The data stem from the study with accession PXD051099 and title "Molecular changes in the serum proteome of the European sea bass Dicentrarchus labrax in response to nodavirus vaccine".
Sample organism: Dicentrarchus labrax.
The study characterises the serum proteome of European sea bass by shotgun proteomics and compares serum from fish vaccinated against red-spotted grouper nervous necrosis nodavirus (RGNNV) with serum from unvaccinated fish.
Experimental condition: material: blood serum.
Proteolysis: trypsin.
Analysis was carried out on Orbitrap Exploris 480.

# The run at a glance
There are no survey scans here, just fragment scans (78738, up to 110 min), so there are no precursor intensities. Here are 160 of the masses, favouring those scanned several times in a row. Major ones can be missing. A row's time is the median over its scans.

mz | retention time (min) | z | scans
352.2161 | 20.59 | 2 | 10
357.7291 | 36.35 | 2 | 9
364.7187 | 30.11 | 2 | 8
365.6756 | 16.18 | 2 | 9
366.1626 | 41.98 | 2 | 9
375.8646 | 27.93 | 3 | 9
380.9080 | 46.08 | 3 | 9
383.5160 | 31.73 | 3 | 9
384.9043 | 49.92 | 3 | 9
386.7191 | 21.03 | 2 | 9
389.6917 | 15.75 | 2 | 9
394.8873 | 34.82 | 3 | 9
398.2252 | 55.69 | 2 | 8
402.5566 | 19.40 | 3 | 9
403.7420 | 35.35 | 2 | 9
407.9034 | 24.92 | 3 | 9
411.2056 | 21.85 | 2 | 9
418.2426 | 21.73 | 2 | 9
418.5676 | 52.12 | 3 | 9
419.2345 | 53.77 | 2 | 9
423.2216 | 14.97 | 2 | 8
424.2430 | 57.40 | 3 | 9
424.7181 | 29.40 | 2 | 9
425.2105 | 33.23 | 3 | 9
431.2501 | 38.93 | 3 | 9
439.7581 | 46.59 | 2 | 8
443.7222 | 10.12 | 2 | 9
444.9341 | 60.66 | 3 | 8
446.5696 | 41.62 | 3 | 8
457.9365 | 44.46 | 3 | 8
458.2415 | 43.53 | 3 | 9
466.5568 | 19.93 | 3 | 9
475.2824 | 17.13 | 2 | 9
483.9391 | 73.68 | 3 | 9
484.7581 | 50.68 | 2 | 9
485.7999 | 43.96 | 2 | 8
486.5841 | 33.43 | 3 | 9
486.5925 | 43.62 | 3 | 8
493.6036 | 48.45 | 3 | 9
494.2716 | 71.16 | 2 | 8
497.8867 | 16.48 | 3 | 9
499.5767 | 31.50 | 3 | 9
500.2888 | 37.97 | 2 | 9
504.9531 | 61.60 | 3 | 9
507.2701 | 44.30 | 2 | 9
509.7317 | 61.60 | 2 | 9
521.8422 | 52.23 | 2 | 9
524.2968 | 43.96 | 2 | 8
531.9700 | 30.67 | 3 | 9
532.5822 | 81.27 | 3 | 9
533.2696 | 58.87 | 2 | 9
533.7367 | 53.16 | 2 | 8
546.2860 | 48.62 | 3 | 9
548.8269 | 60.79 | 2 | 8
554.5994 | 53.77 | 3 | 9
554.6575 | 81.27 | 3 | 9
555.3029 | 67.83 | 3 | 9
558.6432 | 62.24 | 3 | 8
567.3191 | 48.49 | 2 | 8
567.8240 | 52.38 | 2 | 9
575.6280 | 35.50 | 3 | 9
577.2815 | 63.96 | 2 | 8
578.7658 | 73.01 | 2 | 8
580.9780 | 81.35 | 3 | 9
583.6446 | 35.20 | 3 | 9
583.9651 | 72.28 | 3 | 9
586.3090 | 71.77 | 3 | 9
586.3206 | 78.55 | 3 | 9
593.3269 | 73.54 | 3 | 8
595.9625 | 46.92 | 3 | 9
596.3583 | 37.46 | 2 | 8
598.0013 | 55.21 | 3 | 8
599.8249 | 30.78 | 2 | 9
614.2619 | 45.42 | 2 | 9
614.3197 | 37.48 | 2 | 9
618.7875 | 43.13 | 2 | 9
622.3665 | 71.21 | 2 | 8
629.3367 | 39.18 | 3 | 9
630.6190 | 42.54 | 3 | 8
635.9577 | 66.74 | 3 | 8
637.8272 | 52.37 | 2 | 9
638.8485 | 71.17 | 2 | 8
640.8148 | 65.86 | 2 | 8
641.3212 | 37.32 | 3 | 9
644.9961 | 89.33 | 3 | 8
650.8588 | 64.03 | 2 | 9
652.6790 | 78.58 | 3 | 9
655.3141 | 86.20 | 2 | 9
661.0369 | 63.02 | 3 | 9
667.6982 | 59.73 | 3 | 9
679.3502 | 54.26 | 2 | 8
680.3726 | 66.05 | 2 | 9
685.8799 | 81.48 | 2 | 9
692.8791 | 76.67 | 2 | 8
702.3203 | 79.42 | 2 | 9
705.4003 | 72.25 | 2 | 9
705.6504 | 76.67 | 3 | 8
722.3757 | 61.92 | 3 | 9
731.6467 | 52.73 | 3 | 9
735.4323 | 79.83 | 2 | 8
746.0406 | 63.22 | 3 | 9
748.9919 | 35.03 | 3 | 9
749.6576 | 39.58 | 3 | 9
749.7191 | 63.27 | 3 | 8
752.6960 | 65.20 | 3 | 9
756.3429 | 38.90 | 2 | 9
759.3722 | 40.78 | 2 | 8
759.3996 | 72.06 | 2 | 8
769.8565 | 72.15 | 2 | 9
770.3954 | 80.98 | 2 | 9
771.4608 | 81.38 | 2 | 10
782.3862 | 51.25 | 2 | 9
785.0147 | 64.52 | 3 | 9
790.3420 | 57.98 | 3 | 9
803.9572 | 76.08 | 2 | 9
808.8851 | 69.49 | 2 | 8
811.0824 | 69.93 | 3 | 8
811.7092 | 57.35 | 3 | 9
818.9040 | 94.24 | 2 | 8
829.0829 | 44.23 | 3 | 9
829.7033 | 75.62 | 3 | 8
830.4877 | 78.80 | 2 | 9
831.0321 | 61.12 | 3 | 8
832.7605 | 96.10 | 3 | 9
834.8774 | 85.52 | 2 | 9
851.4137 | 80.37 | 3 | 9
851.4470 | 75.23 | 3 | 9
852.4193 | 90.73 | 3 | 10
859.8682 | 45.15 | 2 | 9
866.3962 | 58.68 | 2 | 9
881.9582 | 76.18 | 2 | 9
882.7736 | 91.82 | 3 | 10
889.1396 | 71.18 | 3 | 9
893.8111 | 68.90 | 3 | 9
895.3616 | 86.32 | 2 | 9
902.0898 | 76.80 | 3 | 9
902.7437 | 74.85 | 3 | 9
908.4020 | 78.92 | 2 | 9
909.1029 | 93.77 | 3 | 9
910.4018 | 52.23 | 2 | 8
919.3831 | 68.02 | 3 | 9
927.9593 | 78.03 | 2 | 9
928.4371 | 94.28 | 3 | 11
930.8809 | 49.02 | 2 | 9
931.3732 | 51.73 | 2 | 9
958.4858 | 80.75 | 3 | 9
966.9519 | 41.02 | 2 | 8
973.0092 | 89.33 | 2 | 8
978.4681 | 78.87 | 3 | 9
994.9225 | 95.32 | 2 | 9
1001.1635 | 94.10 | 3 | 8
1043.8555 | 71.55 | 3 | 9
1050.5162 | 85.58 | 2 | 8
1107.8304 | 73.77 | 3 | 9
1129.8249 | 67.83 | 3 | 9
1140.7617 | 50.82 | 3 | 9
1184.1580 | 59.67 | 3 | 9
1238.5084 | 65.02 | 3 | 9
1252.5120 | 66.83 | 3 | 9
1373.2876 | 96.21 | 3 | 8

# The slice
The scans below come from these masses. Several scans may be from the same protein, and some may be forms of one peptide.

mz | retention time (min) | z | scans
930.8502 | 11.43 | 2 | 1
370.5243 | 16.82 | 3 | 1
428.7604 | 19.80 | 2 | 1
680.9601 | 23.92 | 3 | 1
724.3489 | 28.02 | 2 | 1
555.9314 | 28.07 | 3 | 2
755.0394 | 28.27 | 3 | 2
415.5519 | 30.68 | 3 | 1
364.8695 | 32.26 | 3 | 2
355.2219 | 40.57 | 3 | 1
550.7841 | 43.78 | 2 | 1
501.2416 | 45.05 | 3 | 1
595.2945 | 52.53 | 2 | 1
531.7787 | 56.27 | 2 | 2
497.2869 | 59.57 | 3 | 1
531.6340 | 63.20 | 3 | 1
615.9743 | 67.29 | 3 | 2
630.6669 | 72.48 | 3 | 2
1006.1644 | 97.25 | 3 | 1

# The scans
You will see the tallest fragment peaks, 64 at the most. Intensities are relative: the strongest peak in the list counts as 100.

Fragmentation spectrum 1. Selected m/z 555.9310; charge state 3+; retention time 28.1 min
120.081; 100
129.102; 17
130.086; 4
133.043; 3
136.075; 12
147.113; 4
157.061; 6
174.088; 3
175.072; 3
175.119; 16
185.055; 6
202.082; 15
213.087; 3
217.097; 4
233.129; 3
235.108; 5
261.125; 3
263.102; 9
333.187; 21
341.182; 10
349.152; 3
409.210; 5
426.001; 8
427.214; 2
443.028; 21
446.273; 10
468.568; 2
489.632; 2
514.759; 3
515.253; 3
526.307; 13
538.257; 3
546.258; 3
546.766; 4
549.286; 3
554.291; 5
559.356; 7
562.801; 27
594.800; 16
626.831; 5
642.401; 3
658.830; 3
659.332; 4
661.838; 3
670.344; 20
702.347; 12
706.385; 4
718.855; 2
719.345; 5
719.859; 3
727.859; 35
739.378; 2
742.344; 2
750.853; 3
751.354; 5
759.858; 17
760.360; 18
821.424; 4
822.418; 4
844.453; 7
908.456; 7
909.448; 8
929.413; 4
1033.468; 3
Fragment ions: no assignments
Match: unidentified
Part of the spectrum fits: SNSDM(+15.99)LIGTR, 2+, precursor 555.27. Ions: y1 (175.12) | b2 (202.08) | y3 (333.19) | y4 (446.27) | y5 (559.36) | y7 (821.42) | y8 (908.46)

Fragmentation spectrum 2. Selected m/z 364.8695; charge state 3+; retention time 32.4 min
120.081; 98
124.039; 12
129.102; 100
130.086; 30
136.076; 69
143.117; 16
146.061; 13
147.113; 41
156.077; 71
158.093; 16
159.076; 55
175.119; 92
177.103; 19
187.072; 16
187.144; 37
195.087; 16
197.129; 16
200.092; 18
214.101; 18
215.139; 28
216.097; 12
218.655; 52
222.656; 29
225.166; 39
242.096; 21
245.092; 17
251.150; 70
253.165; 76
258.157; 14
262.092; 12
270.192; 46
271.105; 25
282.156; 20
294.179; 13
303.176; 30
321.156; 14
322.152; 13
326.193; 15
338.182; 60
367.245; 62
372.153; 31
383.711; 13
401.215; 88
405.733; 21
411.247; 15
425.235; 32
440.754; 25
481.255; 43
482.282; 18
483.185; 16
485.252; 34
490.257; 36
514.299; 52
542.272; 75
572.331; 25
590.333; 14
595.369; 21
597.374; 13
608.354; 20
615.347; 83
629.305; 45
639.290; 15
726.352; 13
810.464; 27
Fragment ions: imm(F) (120.08) | imm(Y) (136.08) | y1-NH3 (158.09) | y1 (175.12) | b2-NH3 (253.17) | b2 (270.19) | y2-NH3 (321.16) | y2 (338.18) | b3 (367.25) | y8-H2O++ (481.26) | y3 (485.25) | y8++ (490.26) | y4 (542.27) | b6-H2O (590.33) | b6 (608.35) | y5 (629.31) | y6 (726.35)
Match: LRPPSGFYR
Conf.: 0.99
Source protein: Fibrinogen like 1B (fgl1b, A0A8C4H572)

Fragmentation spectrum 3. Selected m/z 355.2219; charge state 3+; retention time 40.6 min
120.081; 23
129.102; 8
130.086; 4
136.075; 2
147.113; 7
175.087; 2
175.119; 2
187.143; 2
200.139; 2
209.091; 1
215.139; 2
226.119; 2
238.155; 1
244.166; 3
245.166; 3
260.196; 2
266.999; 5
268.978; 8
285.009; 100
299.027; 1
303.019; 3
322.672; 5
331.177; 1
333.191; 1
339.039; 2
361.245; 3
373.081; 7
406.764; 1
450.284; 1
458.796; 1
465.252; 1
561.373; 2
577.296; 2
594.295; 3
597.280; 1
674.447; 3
Fragment ions: imm(F) (120.08) | y1-H2O (129.10) | y1-NH3 (130.09) | y1 (147.11) | y2 (260.20) | y3 (361.25) | y8-NH3++ (450.28) | y8++ (458.80) | y6 (674.45)
Match: FNKLSLTLK
Conf.: 0.99
Source protein: Glucose-6-phosphate isomerase (A0A8C4II59)

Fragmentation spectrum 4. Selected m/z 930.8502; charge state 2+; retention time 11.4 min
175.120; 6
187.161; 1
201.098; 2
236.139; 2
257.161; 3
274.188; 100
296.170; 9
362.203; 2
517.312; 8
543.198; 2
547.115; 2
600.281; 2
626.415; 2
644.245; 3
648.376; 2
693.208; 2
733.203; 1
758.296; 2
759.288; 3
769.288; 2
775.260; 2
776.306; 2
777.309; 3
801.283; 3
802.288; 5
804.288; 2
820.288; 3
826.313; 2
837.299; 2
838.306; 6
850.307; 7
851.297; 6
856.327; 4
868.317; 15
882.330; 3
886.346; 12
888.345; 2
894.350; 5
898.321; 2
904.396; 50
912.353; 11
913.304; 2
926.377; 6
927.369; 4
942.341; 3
Fragment ions: no assignments
Match: no confident match

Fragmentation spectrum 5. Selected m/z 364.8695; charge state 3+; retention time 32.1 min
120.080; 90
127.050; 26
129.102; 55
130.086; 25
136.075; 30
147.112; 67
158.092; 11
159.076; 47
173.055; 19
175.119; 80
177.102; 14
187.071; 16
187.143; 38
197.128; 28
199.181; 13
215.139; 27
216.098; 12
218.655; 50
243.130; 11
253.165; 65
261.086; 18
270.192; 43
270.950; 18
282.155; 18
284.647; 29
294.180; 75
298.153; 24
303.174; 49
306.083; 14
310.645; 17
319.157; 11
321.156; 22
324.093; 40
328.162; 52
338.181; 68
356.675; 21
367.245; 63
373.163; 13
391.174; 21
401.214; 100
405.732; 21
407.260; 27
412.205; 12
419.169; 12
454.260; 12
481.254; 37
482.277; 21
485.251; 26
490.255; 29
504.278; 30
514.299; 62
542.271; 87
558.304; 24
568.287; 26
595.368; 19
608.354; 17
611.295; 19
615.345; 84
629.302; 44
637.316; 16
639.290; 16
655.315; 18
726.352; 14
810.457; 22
The same precursor as scan 2 and at about the same time. Recurring here: that scan's b6, y1, y2, y3, y4, y5, y6 and y8++.
Fragment ions: imm(F) (120.08) | imm(Y) (136.08) | y1-NH3 (158.09) | y1 (175.12) | y3++ (243.13) | b2-NH3 (253.17) | b2 (270.19) | y2-NH3 (321.16) | y2 (338.18) | b3 (367.25) | y7++ (412.21) | y8-H2O++ (481.25) | y3 (485.25) | y8++ (490.26) | y4 (542.27) | b6 (608.35) | y5-H2O (611.30) | y5 (629.30) | y6 (726.35)
Match: LRPPSGFYR
Conf.: 0.99
Source protein: Fibrinogen like 1B (fgl1b, A0A8C4H572)

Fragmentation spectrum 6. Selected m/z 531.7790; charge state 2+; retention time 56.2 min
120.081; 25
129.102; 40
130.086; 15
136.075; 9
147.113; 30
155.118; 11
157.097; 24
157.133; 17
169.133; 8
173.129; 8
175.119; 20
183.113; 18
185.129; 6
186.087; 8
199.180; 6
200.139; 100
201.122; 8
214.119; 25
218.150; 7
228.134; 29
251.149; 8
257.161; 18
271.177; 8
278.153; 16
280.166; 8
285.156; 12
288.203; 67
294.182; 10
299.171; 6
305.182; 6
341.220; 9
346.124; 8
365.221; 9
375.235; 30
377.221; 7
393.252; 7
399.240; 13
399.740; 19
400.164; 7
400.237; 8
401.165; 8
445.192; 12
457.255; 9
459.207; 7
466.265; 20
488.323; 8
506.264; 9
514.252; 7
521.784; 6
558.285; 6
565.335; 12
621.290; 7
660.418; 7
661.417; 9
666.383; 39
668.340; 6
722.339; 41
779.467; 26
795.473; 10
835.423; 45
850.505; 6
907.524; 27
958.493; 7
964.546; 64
Fragment ions: y1-H2O (129.10) | y1-NH3 (130.09) | y1 (147.11) | a2 (200.14) | b2 (228.13) | y2 (278.15) | b3 (341.22) | int. TDE (346.12) | y3 (377.22) | int. TDEV (445.19) | int. ITDE (459.21) | y4 (506.26) | y5 (621.29) | y6 (722.34) | y7 (835.42)
Match: NLITDEVMK
Conf.: 0.99
Source protein: Glucose-6-phosphate isomerase (A0A8C4II59)
Another precursor seems to contribute: VGGALTVTAFK, 2+, precursor 532.31. Ions: b2 (157.10) | b3 (214.12) | b4 (285.16) | y2 (294.18) | y3 (365.22) | y4 (466.27) | y5 (565.34) | y6 (666.38) | y7 (779.47) | y8 (850.51) | y9 (907.52) | y10 (964.55)

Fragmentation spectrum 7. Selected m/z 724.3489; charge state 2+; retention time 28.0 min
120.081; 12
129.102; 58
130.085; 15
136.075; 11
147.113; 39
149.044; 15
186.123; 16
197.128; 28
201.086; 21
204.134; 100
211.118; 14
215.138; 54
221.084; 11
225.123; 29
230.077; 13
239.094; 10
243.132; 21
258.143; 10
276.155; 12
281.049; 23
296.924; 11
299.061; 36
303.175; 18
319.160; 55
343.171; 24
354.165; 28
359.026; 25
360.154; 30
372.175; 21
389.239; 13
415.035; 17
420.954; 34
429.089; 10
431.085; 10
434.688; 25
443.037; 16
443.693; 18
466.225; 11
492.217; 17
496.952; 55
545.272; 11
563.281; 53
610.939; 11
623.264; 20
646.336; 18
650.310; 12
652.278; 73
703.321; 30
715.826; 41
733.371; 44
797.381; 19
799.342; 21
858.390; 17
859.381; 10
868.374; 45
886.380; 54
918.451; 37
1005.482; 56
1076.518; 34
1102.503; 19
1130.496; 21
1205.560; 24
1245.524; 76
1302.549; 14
Fragment ions: y1-H2O (129.10) | y1-NH3 (130.09) | y1 (147.11) | a2 (215.14) | b2-H2O (225.12) | b2 (243.13) | y2-H2O (258.14) | y2 (276.16) | b3-H2O (354.17) | b3 (372.18) | y3 (389.24) | y6 (646.34) | y7 (733.37) | b9 (859.38) | y9 (918.45) | y10 (1005.48) | y11 (1076.52) | y12 (1205.56)
Match: ELEASGQSGEALEK
Conf.: 0.99
Source protein: Glucose-6-phosphate isomerase (A0A8C4II59)

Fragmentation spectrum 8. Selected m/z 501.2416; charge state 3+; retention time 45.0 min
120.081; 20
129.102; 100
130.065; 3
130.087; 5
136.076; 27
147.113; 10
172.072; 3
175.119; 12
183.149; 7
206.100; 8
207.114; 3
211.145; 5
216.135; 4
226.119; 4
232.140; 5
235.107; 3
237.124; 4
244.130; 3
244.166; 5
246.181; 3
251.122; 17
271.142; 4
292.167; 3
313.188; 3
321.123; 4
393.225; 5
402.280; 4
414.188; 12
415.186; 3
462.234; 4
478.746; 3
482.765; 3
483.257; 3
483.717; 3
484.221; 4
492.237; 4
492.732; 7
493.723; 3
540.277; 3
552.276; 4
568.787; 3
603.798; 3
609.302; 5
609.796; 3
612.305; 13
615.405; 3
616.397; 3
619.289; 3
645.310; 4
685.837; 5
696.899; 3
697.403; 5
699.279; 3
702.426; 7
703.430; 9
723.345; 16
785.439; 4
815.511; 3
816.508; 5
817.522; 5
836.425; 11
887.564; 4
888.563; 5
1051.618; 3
Fragment ions: imm(F) (120.08) | y1 (175.12) | y2 (232.14) | a2 (251.12) | y4 (462.23) | y8++ (482.77) | y9++ (540.28) | y10++ (568.79) | y11-NH3++ (603.80) | y5 (609.30) | y11++ (612.31) | y12++ (685.84) | y6 (723.35) | y7 (836.43)
Match: MFSGDKINFTEGR
Conf.: 0.99
Source protein: Glucose-6-phosphate isomerase (A0A8C4II59)

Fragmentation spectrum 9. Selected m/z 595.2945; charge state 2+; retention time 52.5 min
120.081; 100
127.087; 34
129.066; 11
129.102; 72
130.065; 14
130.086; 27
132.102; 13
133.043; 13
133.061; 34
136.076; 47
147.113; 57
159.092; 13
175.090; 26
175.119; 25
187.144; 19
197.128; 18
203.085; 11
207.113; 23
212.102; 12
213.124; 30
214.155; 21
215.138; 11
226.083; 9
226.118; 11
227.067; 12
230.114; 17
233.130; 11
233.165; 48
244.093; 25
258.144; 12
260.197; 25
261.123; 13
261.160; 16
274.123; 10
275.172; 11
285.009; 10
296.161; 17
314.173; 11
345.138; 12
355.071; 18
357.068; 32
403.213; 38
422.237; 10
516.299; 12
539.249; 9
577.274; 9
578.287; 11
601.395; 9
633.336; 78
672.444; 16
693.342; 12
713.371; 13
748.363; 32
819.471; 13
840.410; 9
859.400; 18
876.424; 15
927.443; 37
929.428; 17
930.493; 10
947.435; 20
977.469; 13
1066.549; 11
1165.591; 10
Fragment ions: imm(F) (120.08) | y1-H2O (129.10) | y1-NH3 (130.09) | y1 (147.11) | b2 (213.12) | y2-NH3 (258.14) | y2 (275.17) | b3-H2O (296.16) | b3 (314.17) | int. TQD (345.14) | y3 (422.24) | b5-H2O (539.25) | y5 (633.34) | y6 (748.36) | y7-NH3 (859.40) | y7 (876.42) | y8 (977.47)
Match: (+42.01)-GLTQDPNFQK
Conf.: 0.99
Source protein: Glucose-6-phosphate isomerase (A0A8C4II59)

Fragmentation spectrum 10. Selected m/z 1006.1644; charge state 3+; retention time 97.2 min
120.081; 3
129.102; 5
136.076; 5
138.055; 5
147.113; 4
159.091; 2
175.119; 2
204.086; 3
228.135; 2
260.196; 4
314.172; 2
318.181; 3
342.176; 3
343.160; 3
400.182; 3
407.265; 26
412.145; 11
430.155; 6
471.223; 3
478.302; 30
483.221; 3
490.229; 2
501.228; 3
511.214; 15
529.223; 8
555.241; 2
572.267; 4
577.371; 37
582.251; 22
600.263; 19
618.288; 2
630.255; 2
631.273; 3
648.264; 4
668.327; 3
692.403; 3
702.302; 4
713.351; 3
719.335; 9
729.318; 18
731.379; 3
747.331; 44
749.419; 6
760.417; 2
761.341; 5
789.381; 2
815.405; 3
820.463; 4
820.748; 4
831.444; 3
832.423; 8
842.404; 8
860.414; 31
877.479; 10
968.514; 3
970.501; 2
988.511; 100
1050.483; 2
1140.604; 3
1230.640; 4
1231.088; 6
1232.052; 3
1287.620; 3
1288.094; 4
Fragment ions: imm(F) (120.08) | imm(Y) (136.08) | imm(W) (159.09) | y1 (175.12) | b3 (314.17) | y6 (760.42) | y7 (831.44) | y8 (968.51) | y10 (1140.60) | y20++ (1230.64)
Match: (+42.01)-GLTQDPNFQKLQDWYTAHALNLNMR
Conf.: 0.90
Source protein: Glucose-6-phosphate isomerase (A0A8C4II59)

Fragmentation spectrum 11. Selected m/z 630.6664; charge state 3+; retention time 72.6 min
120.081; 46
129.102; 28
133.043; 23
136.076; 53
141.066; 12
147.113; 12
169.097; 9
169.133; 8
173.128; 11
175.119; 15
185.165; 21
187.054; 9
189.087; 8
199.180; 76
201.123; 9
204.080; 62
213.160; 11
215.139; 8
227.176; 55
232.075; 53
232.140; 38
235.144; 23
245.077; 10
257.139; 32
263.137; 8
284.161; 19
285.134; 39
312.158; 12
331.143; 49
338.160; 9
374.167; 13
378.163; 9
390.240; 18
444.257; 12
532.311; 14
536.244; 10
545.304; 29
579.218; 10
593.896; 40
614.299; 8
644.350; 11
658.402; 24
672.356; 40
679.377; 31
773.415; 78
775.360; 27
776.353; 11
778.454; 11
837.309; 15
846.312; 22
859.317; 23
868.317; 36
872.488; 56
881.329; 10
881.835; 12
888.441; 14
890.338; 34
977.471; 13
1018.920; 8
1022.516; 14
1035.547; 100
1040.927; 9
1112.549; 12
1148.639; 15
Fragment ions: imm(F) (120.08) | y1-H2O (129.10) | y1 (147.11) | y2-NH3 (201.12) | y5 (532.31) | b6 (672.36) | y6 (679.38) | y7 (778.45) | y9 (1022.52) | b10 (1112.55)
Match: KVDSELPVDEVFSQVAK
Conf.: 0.90
Source protein: Adenylate kinase isoenzyme 1 (AK1, A0A8C4DBM1)
Another precursor seems to contribute: ILYVDLTATPR, 2+, precursor 631.36. Ions: y1 (175.12) | b2 (227.18) | b3 (390.24) | y4 (444.26) | y5 (545.30) | y7 (773.42) | y8 (872.49) | y9 (1035.55) | y10 (1148.64)

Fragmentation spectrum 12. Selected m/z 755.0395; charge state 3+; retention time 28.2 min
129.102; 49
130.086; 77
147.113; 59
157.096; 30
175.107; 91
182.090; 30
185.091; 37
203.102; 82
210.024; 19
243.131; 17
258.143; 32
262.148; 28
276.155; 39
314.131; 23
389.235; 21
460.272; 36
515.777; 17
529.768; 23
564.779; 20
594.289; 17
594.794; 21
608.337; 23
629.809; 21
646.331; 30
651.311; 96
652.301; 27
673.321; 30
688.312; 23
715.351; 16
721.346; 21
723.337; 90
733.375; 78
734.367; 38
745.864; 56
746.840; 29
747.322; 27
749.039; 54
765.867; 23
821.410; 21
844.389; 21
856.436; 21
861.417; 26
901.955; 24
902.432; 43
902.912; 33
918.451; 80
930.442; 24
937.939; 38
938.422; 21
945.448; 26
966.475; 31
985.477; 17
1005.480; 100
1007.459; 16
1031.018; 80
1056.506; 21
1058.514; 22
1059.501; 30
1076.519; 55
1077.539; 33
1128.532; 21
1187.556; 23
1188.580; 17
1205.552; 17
Against scan 7, this peptide measures about 815.41 Da heavier. Shared peaks include scan 7's y2, y3, y6, y7, y9, y10, y11 and y12.
Fragment ions: y1-H2O (129.10) | y1-NH3 (130.09) | y1 (147.11) | a2 (175.11) | b2-H2O (185.09) | b2 (203.10) | int. EL (243.13) | y2-H2O (258.14) | y2 (276.16) | b3-H2O (314.13) | y3 (389.24) | y4 (460.27) | b9++ (529.77) | b10++ (594.29) | b10++ M+1 (594.79) | b11++ (629.81) | y6 (646.33) | y13-NH3++ (651.31) | b12++ (673.32) | b6 (688.31) | y7-H2O (715.35) | y20+++ (721.35) | y7 (733.38) | precursor-H2O+++ (749.04) | b14++ (765.87) | y8-NH3 (844.39) | y8 (861.42) | y17++ (901.96) | b17++ (902.43) | y9 (918.45) | b18++ (937.94) | b8 (945.45) | y18++ (966.48) | b19-H2O++ (985.48) | y10 (1005.48) | y19++ (1031.02) | y11-H2O (1058.51) | y11-NH3 (1059.50) | y11 (1076.52) | y12-H2O (1187.56) | y12 (1205.55)
Match: TTEEARKELEASGQSGEALEK
Conf.: 0.99
Source protein: Glucose-6-phosphate isomerase (A0A8C4II59)

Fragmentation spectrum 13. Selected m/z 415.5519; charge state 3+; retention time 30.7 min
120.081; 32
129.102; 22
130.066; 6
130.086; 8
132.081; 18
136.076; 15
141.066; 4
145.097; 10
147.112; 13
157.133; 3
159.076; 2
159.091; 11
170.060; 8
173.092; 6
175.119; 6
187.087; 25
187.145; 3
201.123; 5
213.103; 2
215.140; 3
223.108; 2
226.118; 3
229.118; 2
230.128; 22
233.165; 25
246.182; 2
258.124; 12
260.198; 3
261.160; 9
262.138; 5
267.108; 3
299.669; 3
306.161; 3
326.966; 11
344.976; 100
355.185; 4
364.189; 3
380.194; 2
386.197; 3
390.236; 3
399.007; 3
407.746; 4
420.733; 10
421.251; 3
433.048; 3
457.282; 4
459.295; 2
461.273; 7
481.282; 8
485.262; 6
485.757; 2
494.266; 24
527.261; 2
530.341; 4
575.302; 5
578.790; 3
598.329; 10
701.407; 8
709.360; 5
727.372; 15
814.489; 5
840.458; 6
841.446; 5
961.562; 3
Fragment ions: imm(F) (120.08) | y1-H2O (129.10) | y1-NH3 (130.09) | y1 (147.11) | imm(W) (159.09) | a2 (230.13) | b2 (258.12) | y2 (262.14) | y5++ (299.67) | y6-H2O++ (355.19) | y6++ (364.19) | int. LEH (380.19) | y3 (390.24) | y7++ (420.73) | y4 (461.27) | y8-H2O++ (485.26) | y8-NH3++ (485.76) | y8++ (494.27) | int. FLEH (527.26) | y9-NH3++ (578.79) | y5 (598.33) | y6-H2O (709.36) | y6 (727.37) | y7 (840.46)
Match: AWFLEHAKDK
Conf.: 0.99
Source protein: Glucose-6-phosphate isomerase (A0A8C4II59)

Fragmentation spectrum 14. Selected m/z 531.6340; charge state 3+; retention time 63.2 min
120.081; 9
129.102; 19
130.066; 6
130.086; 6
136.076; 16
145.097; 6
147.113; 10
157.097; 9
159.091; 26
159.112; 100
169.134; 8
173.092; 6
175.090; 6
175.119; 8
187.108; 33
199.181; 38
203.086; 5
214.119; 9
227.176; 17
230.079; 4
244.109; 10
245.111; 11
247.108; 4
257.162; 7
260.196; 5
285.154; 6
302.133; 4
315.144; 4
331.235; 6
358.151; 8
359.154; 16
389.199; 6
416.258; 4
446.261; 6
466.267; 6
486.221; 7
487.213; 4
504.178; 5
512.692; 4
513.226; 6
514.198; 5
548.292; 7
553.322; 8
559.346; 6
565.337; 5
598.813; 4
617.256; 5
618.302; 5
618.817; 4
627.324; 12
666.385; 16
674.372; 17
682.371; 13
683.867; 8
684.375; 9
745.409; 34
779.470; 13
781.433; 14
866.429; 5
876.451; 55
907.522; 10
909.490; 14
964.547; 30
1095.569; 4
Fragment ions: imm(W) (159.09) | y1 (175.12) | a2 (199.18) | b2 (227.18) | y3 (416.26) | y8++ (548.29) | y4 (553.32) | y9++ (598.81) | y10-NH3++ (618.82) | y10++ (627.32) | y5 (682.37) | y11++ (683.87) | y11++ M+1 (684.38) | y6 (781.43) | y7 (909.49) | y8 (1095.57)
Match: LLIGTWQVEHLQR
Conf.: 0.99
Source protein: Fibrinogen like 1B (fgl1b, A0A8C4H572)
Another precursor seems to contribute: VGGALTVTAFK, 2+, precursor 532.31. Ions: y1 (147.11) | b2 (157.10) | b3 (214.12) | b4 (285.15) | y4 (466.27) | y5 (565.34) | y6 (666.39) | y7 (779.47) | y9 (907.52) | y10 (964.55)

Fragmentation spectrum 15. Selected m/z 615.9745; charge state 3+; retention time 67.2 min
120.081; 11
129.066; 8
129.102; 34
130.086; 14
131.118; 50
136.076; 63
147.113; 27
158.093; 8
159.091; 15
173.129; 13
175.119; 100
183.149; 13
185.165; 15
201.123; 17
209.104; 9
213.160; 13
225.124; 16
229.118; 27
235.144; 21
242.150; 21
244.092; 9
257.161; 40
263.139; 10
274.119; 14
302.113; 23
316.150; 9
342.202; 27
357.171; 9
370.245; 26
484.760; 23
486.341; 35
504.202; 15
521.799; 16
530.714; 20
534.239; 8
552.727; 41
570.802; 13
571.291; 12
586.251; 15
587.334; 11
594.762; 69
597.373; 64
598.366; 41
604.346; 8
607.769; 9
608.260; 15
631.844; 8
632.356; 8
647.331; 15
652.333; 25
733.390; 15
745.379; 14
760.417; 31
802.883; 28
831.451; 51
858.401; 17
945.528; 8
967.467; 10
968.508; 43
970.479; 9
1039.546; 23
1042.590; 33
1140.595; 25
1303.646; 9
Against scan 10, the neutral mass is about 1170.57 Da lighter. Shared peaks include that scan's y1, y6, y7, y8 and y10.
Fragment ions: imm(Y) (136.08) | y1-NH3 (158.09) | imm(W) (159.09) | y1 (175.12) | b2-NH3 (225.12) | b2 (242.15) | y8++ (484.76) | y10++ (570.80) | y5 (647.33) | y11++ (652.33) | y12++ (745.38) | y6 (760.42) | y13++ (802.88) | y7 (831.45) | y14-NH3++ (858.40) | y8 (968.51) | y9 (1039.55) | y10 (1140.60) | y11 (1303.65)
Match: LQDWYTAHALNLNMR
Conf.: 0.99
Source protein: Glucose-6-phosphate isomerase (A0A8C4II59)

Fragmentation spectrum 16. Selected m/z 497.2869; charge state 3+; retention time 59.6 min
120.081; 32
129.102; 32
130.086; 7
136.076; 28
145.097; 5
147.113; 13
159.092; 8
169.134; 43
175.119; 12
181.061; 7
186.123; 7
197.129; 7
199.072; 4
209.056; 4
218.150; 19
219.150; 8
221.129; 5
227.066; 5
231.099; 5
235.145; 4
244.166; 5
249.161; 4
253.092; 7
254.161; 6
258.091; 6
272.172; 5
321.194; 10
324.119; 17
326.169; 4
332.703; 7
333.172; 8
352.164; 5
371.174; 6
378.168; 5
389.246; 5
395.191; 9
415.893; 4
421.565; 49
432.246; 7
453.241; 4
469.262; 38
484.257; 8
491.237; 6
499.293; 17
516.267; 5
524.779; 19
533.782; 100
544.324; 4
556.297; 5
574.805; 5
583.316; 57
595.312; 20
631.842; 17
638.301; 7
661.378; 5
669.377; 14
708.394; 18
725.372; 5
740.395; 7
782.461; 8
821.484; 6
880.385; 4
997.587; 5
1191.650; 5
Fragment ions: y1-H2O (129.10) | y1-NH3 (130.09) | imm(Y) (136.08) | y1 (147.11) | y2 (218.15) | y4 (432.25) | b5 (556.30) | y5 (595.31) | b6 (669.38) | y6 (708.39) | b7 (782.46) | y7 (821.48) | y10 (1191.65)
Match: IGKPC(+57.02)LLLYVDAK
Conf.: 0.99
Source protein: Adenylate kinase isoenzyme 1 (AK1, A0A8C4DBM1)

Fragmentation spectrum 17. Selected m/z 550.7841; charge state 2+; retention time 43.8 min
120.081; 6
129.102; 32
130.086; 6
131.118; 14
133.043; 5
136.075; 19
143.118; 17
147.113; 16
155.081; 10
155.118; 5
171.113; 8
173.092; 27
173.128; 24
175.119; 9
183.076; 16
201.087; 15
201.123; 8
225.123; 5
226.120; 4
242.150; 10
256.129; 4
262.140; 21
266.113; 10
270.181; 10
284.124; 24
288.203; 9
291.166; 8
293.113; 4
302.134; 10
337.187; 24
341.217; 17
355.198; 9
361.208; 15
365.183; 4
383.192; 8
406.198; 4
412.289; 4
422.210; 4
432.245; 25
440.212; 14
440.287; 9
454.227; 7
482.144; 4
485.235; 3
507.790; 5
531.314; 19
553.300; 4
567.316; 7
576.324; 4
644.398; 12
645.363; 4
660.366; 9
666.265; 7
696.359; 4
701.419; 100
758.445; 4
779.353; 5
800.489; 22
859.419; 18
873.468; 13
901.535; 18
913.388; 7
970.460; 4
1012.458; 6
Fragment ions: y1-H2O (129.10) | y1-NH3 (130.09) | imm(Y) (136.08) | y1 (147.11) | b2-NH3 (225.12) | b2 (242.15) | y3 (291.17) | y4 (454.23) | y8-H2O++ (485.24) | y5 (567.32) | y6 (696.36) | y7 (859.42) | y8-NH3 (970.46)
Match: LQYELYSGK
Conf.: 0.90
Source protein: Fibrinogen like 1B (fgl1b, A0A8C4H572)

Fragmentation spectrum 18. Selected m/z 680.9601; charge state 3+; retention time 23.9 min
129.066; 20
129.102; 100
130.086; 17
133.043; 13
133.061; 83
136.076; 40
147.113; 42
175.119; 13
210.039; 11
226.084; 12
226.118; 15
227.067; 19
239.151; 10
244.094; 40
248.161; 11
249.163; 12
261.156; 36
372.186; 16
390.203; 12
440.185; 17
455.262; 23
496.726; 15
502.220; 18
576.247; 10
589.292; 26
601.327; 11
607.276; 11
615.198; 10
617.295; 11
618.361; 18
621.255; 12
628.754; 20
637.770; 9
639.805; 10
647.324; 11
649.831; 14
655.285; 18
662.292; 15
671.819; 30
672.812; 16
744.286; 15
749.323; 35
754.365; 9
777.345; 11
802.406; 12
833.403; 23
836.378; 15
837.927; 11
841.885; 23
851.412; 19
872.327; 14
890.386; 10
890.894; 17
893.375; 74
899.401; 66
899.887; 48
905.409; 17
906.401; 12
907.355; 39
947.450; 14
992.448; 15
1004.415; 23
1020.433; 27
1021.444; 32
Fragment ions: y1-H2O (129.10) | y1-NH3 (130.09) | imm(C(cam)) (133.04) | imm(Y) (136.08) | y1 (147.11) | b2-H2O (226.08) | b2-NH3 (227.07) | b2 (244.09) | y2 (261.16) | y3-H2O (372.19) | y3 (390.20) | y9-H2O++ (502.22) | y5 (589.29) | b11-H2O++ (637.77) | b6 (744.29) | y6 (749.32) | y14++ (841.89) | y15-H2O++ (890.39) | y15-NH3++ (890.89) | y8 (893.38) | y15++ (899.40) | b7 (907.36) | a8 (992.45) | y9-NH3 (1004.42) | b8 (1020.43) | y9 (1021.44)
Match: DQDNDRYLQGSC(+57.02)AQENK
Conf.: 0.99
Source protein: Fibrinogen like 1B (fgl1b, A0A8C4H572)

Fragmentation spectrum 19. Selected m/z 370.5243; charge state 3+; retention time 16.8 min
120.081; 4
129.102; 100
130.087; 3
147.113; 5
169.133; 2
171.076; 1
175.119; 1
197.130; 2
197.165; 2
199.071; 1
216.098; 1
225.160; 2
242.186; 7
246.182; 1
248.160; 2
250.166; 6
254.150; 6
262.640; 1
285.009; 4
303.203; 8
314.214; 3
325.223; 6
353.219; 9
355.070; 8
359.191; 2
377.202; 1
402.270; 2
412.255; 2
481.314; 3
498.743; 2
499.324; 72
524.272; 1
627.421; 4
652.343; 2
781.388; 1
Fragment ions: y1 (175.12) | b2-H2O (197.13) | y8++ (498.74) | y5 (652.34) | y6 (781.39)
Match: ITNEADKYR
Conf.: 0.85
Alternatives: NKQQSFETK 0.10
The fragments do not clearly separate these candidates.
Source protein: Fibrinogen like 1B (fgl1b, A0A8C4H572)

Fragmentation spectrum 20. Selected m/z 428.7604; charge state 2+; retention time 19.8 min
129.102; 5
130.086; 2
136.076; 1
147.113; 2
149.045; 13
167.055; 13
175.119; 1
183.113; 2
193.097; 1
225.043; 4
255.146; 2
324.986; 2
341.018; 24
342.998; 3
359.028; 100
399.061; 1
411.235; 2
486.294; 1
Fragment ions: y1-H2O (129.10) | y1-NH3 (130.09) | y1 (147.11) | y4 (486.29)
Match: KIEPELK
Conf.: 0.90
Source protein: Glucose-6-phosphate isomerase (A0A8C4II59)

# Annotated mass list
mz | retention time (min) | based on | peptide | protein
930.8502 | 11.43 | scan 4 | no label | -
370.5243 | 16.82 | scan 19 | ITNEADKYR | fgl1b
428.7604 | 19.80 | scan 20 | KIEPELK | Glucose-6-phosphate isomerase (A0A8C4II59)
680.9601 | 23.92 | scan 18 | DQDNDRYLQGSC(+57.02)AQENK | fgl1b
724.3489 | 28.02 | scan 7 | ELEASGQSGEALEK | Glucose-6-phosphate isomerase (A0A8C4II59)
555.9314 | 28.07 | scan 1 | no label | -
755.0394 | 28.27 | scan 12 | TTEEARKELEASGQSGEALEK | Glucose-6-phosphate isomerase (A0A8C4II59)
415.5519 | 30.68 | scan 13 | AWFLEHAKDK | Glucose-6-phosphate isomerase (A0A8C4II59)
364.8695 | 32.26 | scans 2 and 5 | LRPPSGFYR | fgl1b
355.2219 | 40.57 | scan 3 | FNKLSLTLK | Glucose-6-phosphate isomerase (A0A8C4II59)
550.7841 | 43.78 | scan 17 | LQYELYSGK | fgl1b
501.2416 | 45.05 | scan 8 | MFSGDKINFTEGR | Glucose-6-phosphate isomerase (A0A8C4II59)
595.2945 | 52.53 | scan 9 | (+42.01)-GLTQDPNFQK | Glucose-6-phosphate isomerase (A0A8C4II59)
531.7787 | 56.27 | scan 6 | NLITDEVMK | Glucose-6-phosphate isomerase (A0A8C4II59)
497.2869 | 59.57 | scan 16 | IGKPC(+57.02)LLLYVDAK | AK1
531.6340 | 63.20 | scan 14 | LLIGTWQVEHLQR | fgl1b
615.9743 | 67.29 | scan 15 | LQDWYTAHALNLNMR | Glucose-6-phosphate isomerase (A0A8C4II59)
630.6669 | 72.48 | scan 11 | KVDSELPVDEVFSQVAK | AK1
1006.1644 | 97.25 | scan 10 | (+42.01)-GLTQDPNFQKLQDWYTAHALNLNMR | Glucose-6-phosphate isomerase (A0A8C4II59)

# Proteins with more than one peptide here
- Scans 2, 5, 14, 17, 18 and 19: 5 peptides of Fibrinogen like 1B (fgl1b, A0A8C4H572). These scans cover residues 58-70, 133-141, 236-253 and 281-297 of its 363 residues.
- Scans 3, 6, 7, 8, 9, 10, 12, 13, 15 and 20: 10 peptides of Glucose-6-phosphate isomerase (A0A8C4II59). These scans cover residues 3-27, 37-45, 58-66, 84-96, 227-236, 441-461 and 524-530 of its 559 residues.
- Scans 11 and 16: 2 peptides of Adenylate kinase isoenzyme 1 (AK1, A0A8C4DBM1). These scans cover residues 128-140 and 191-207 of its 212 residues.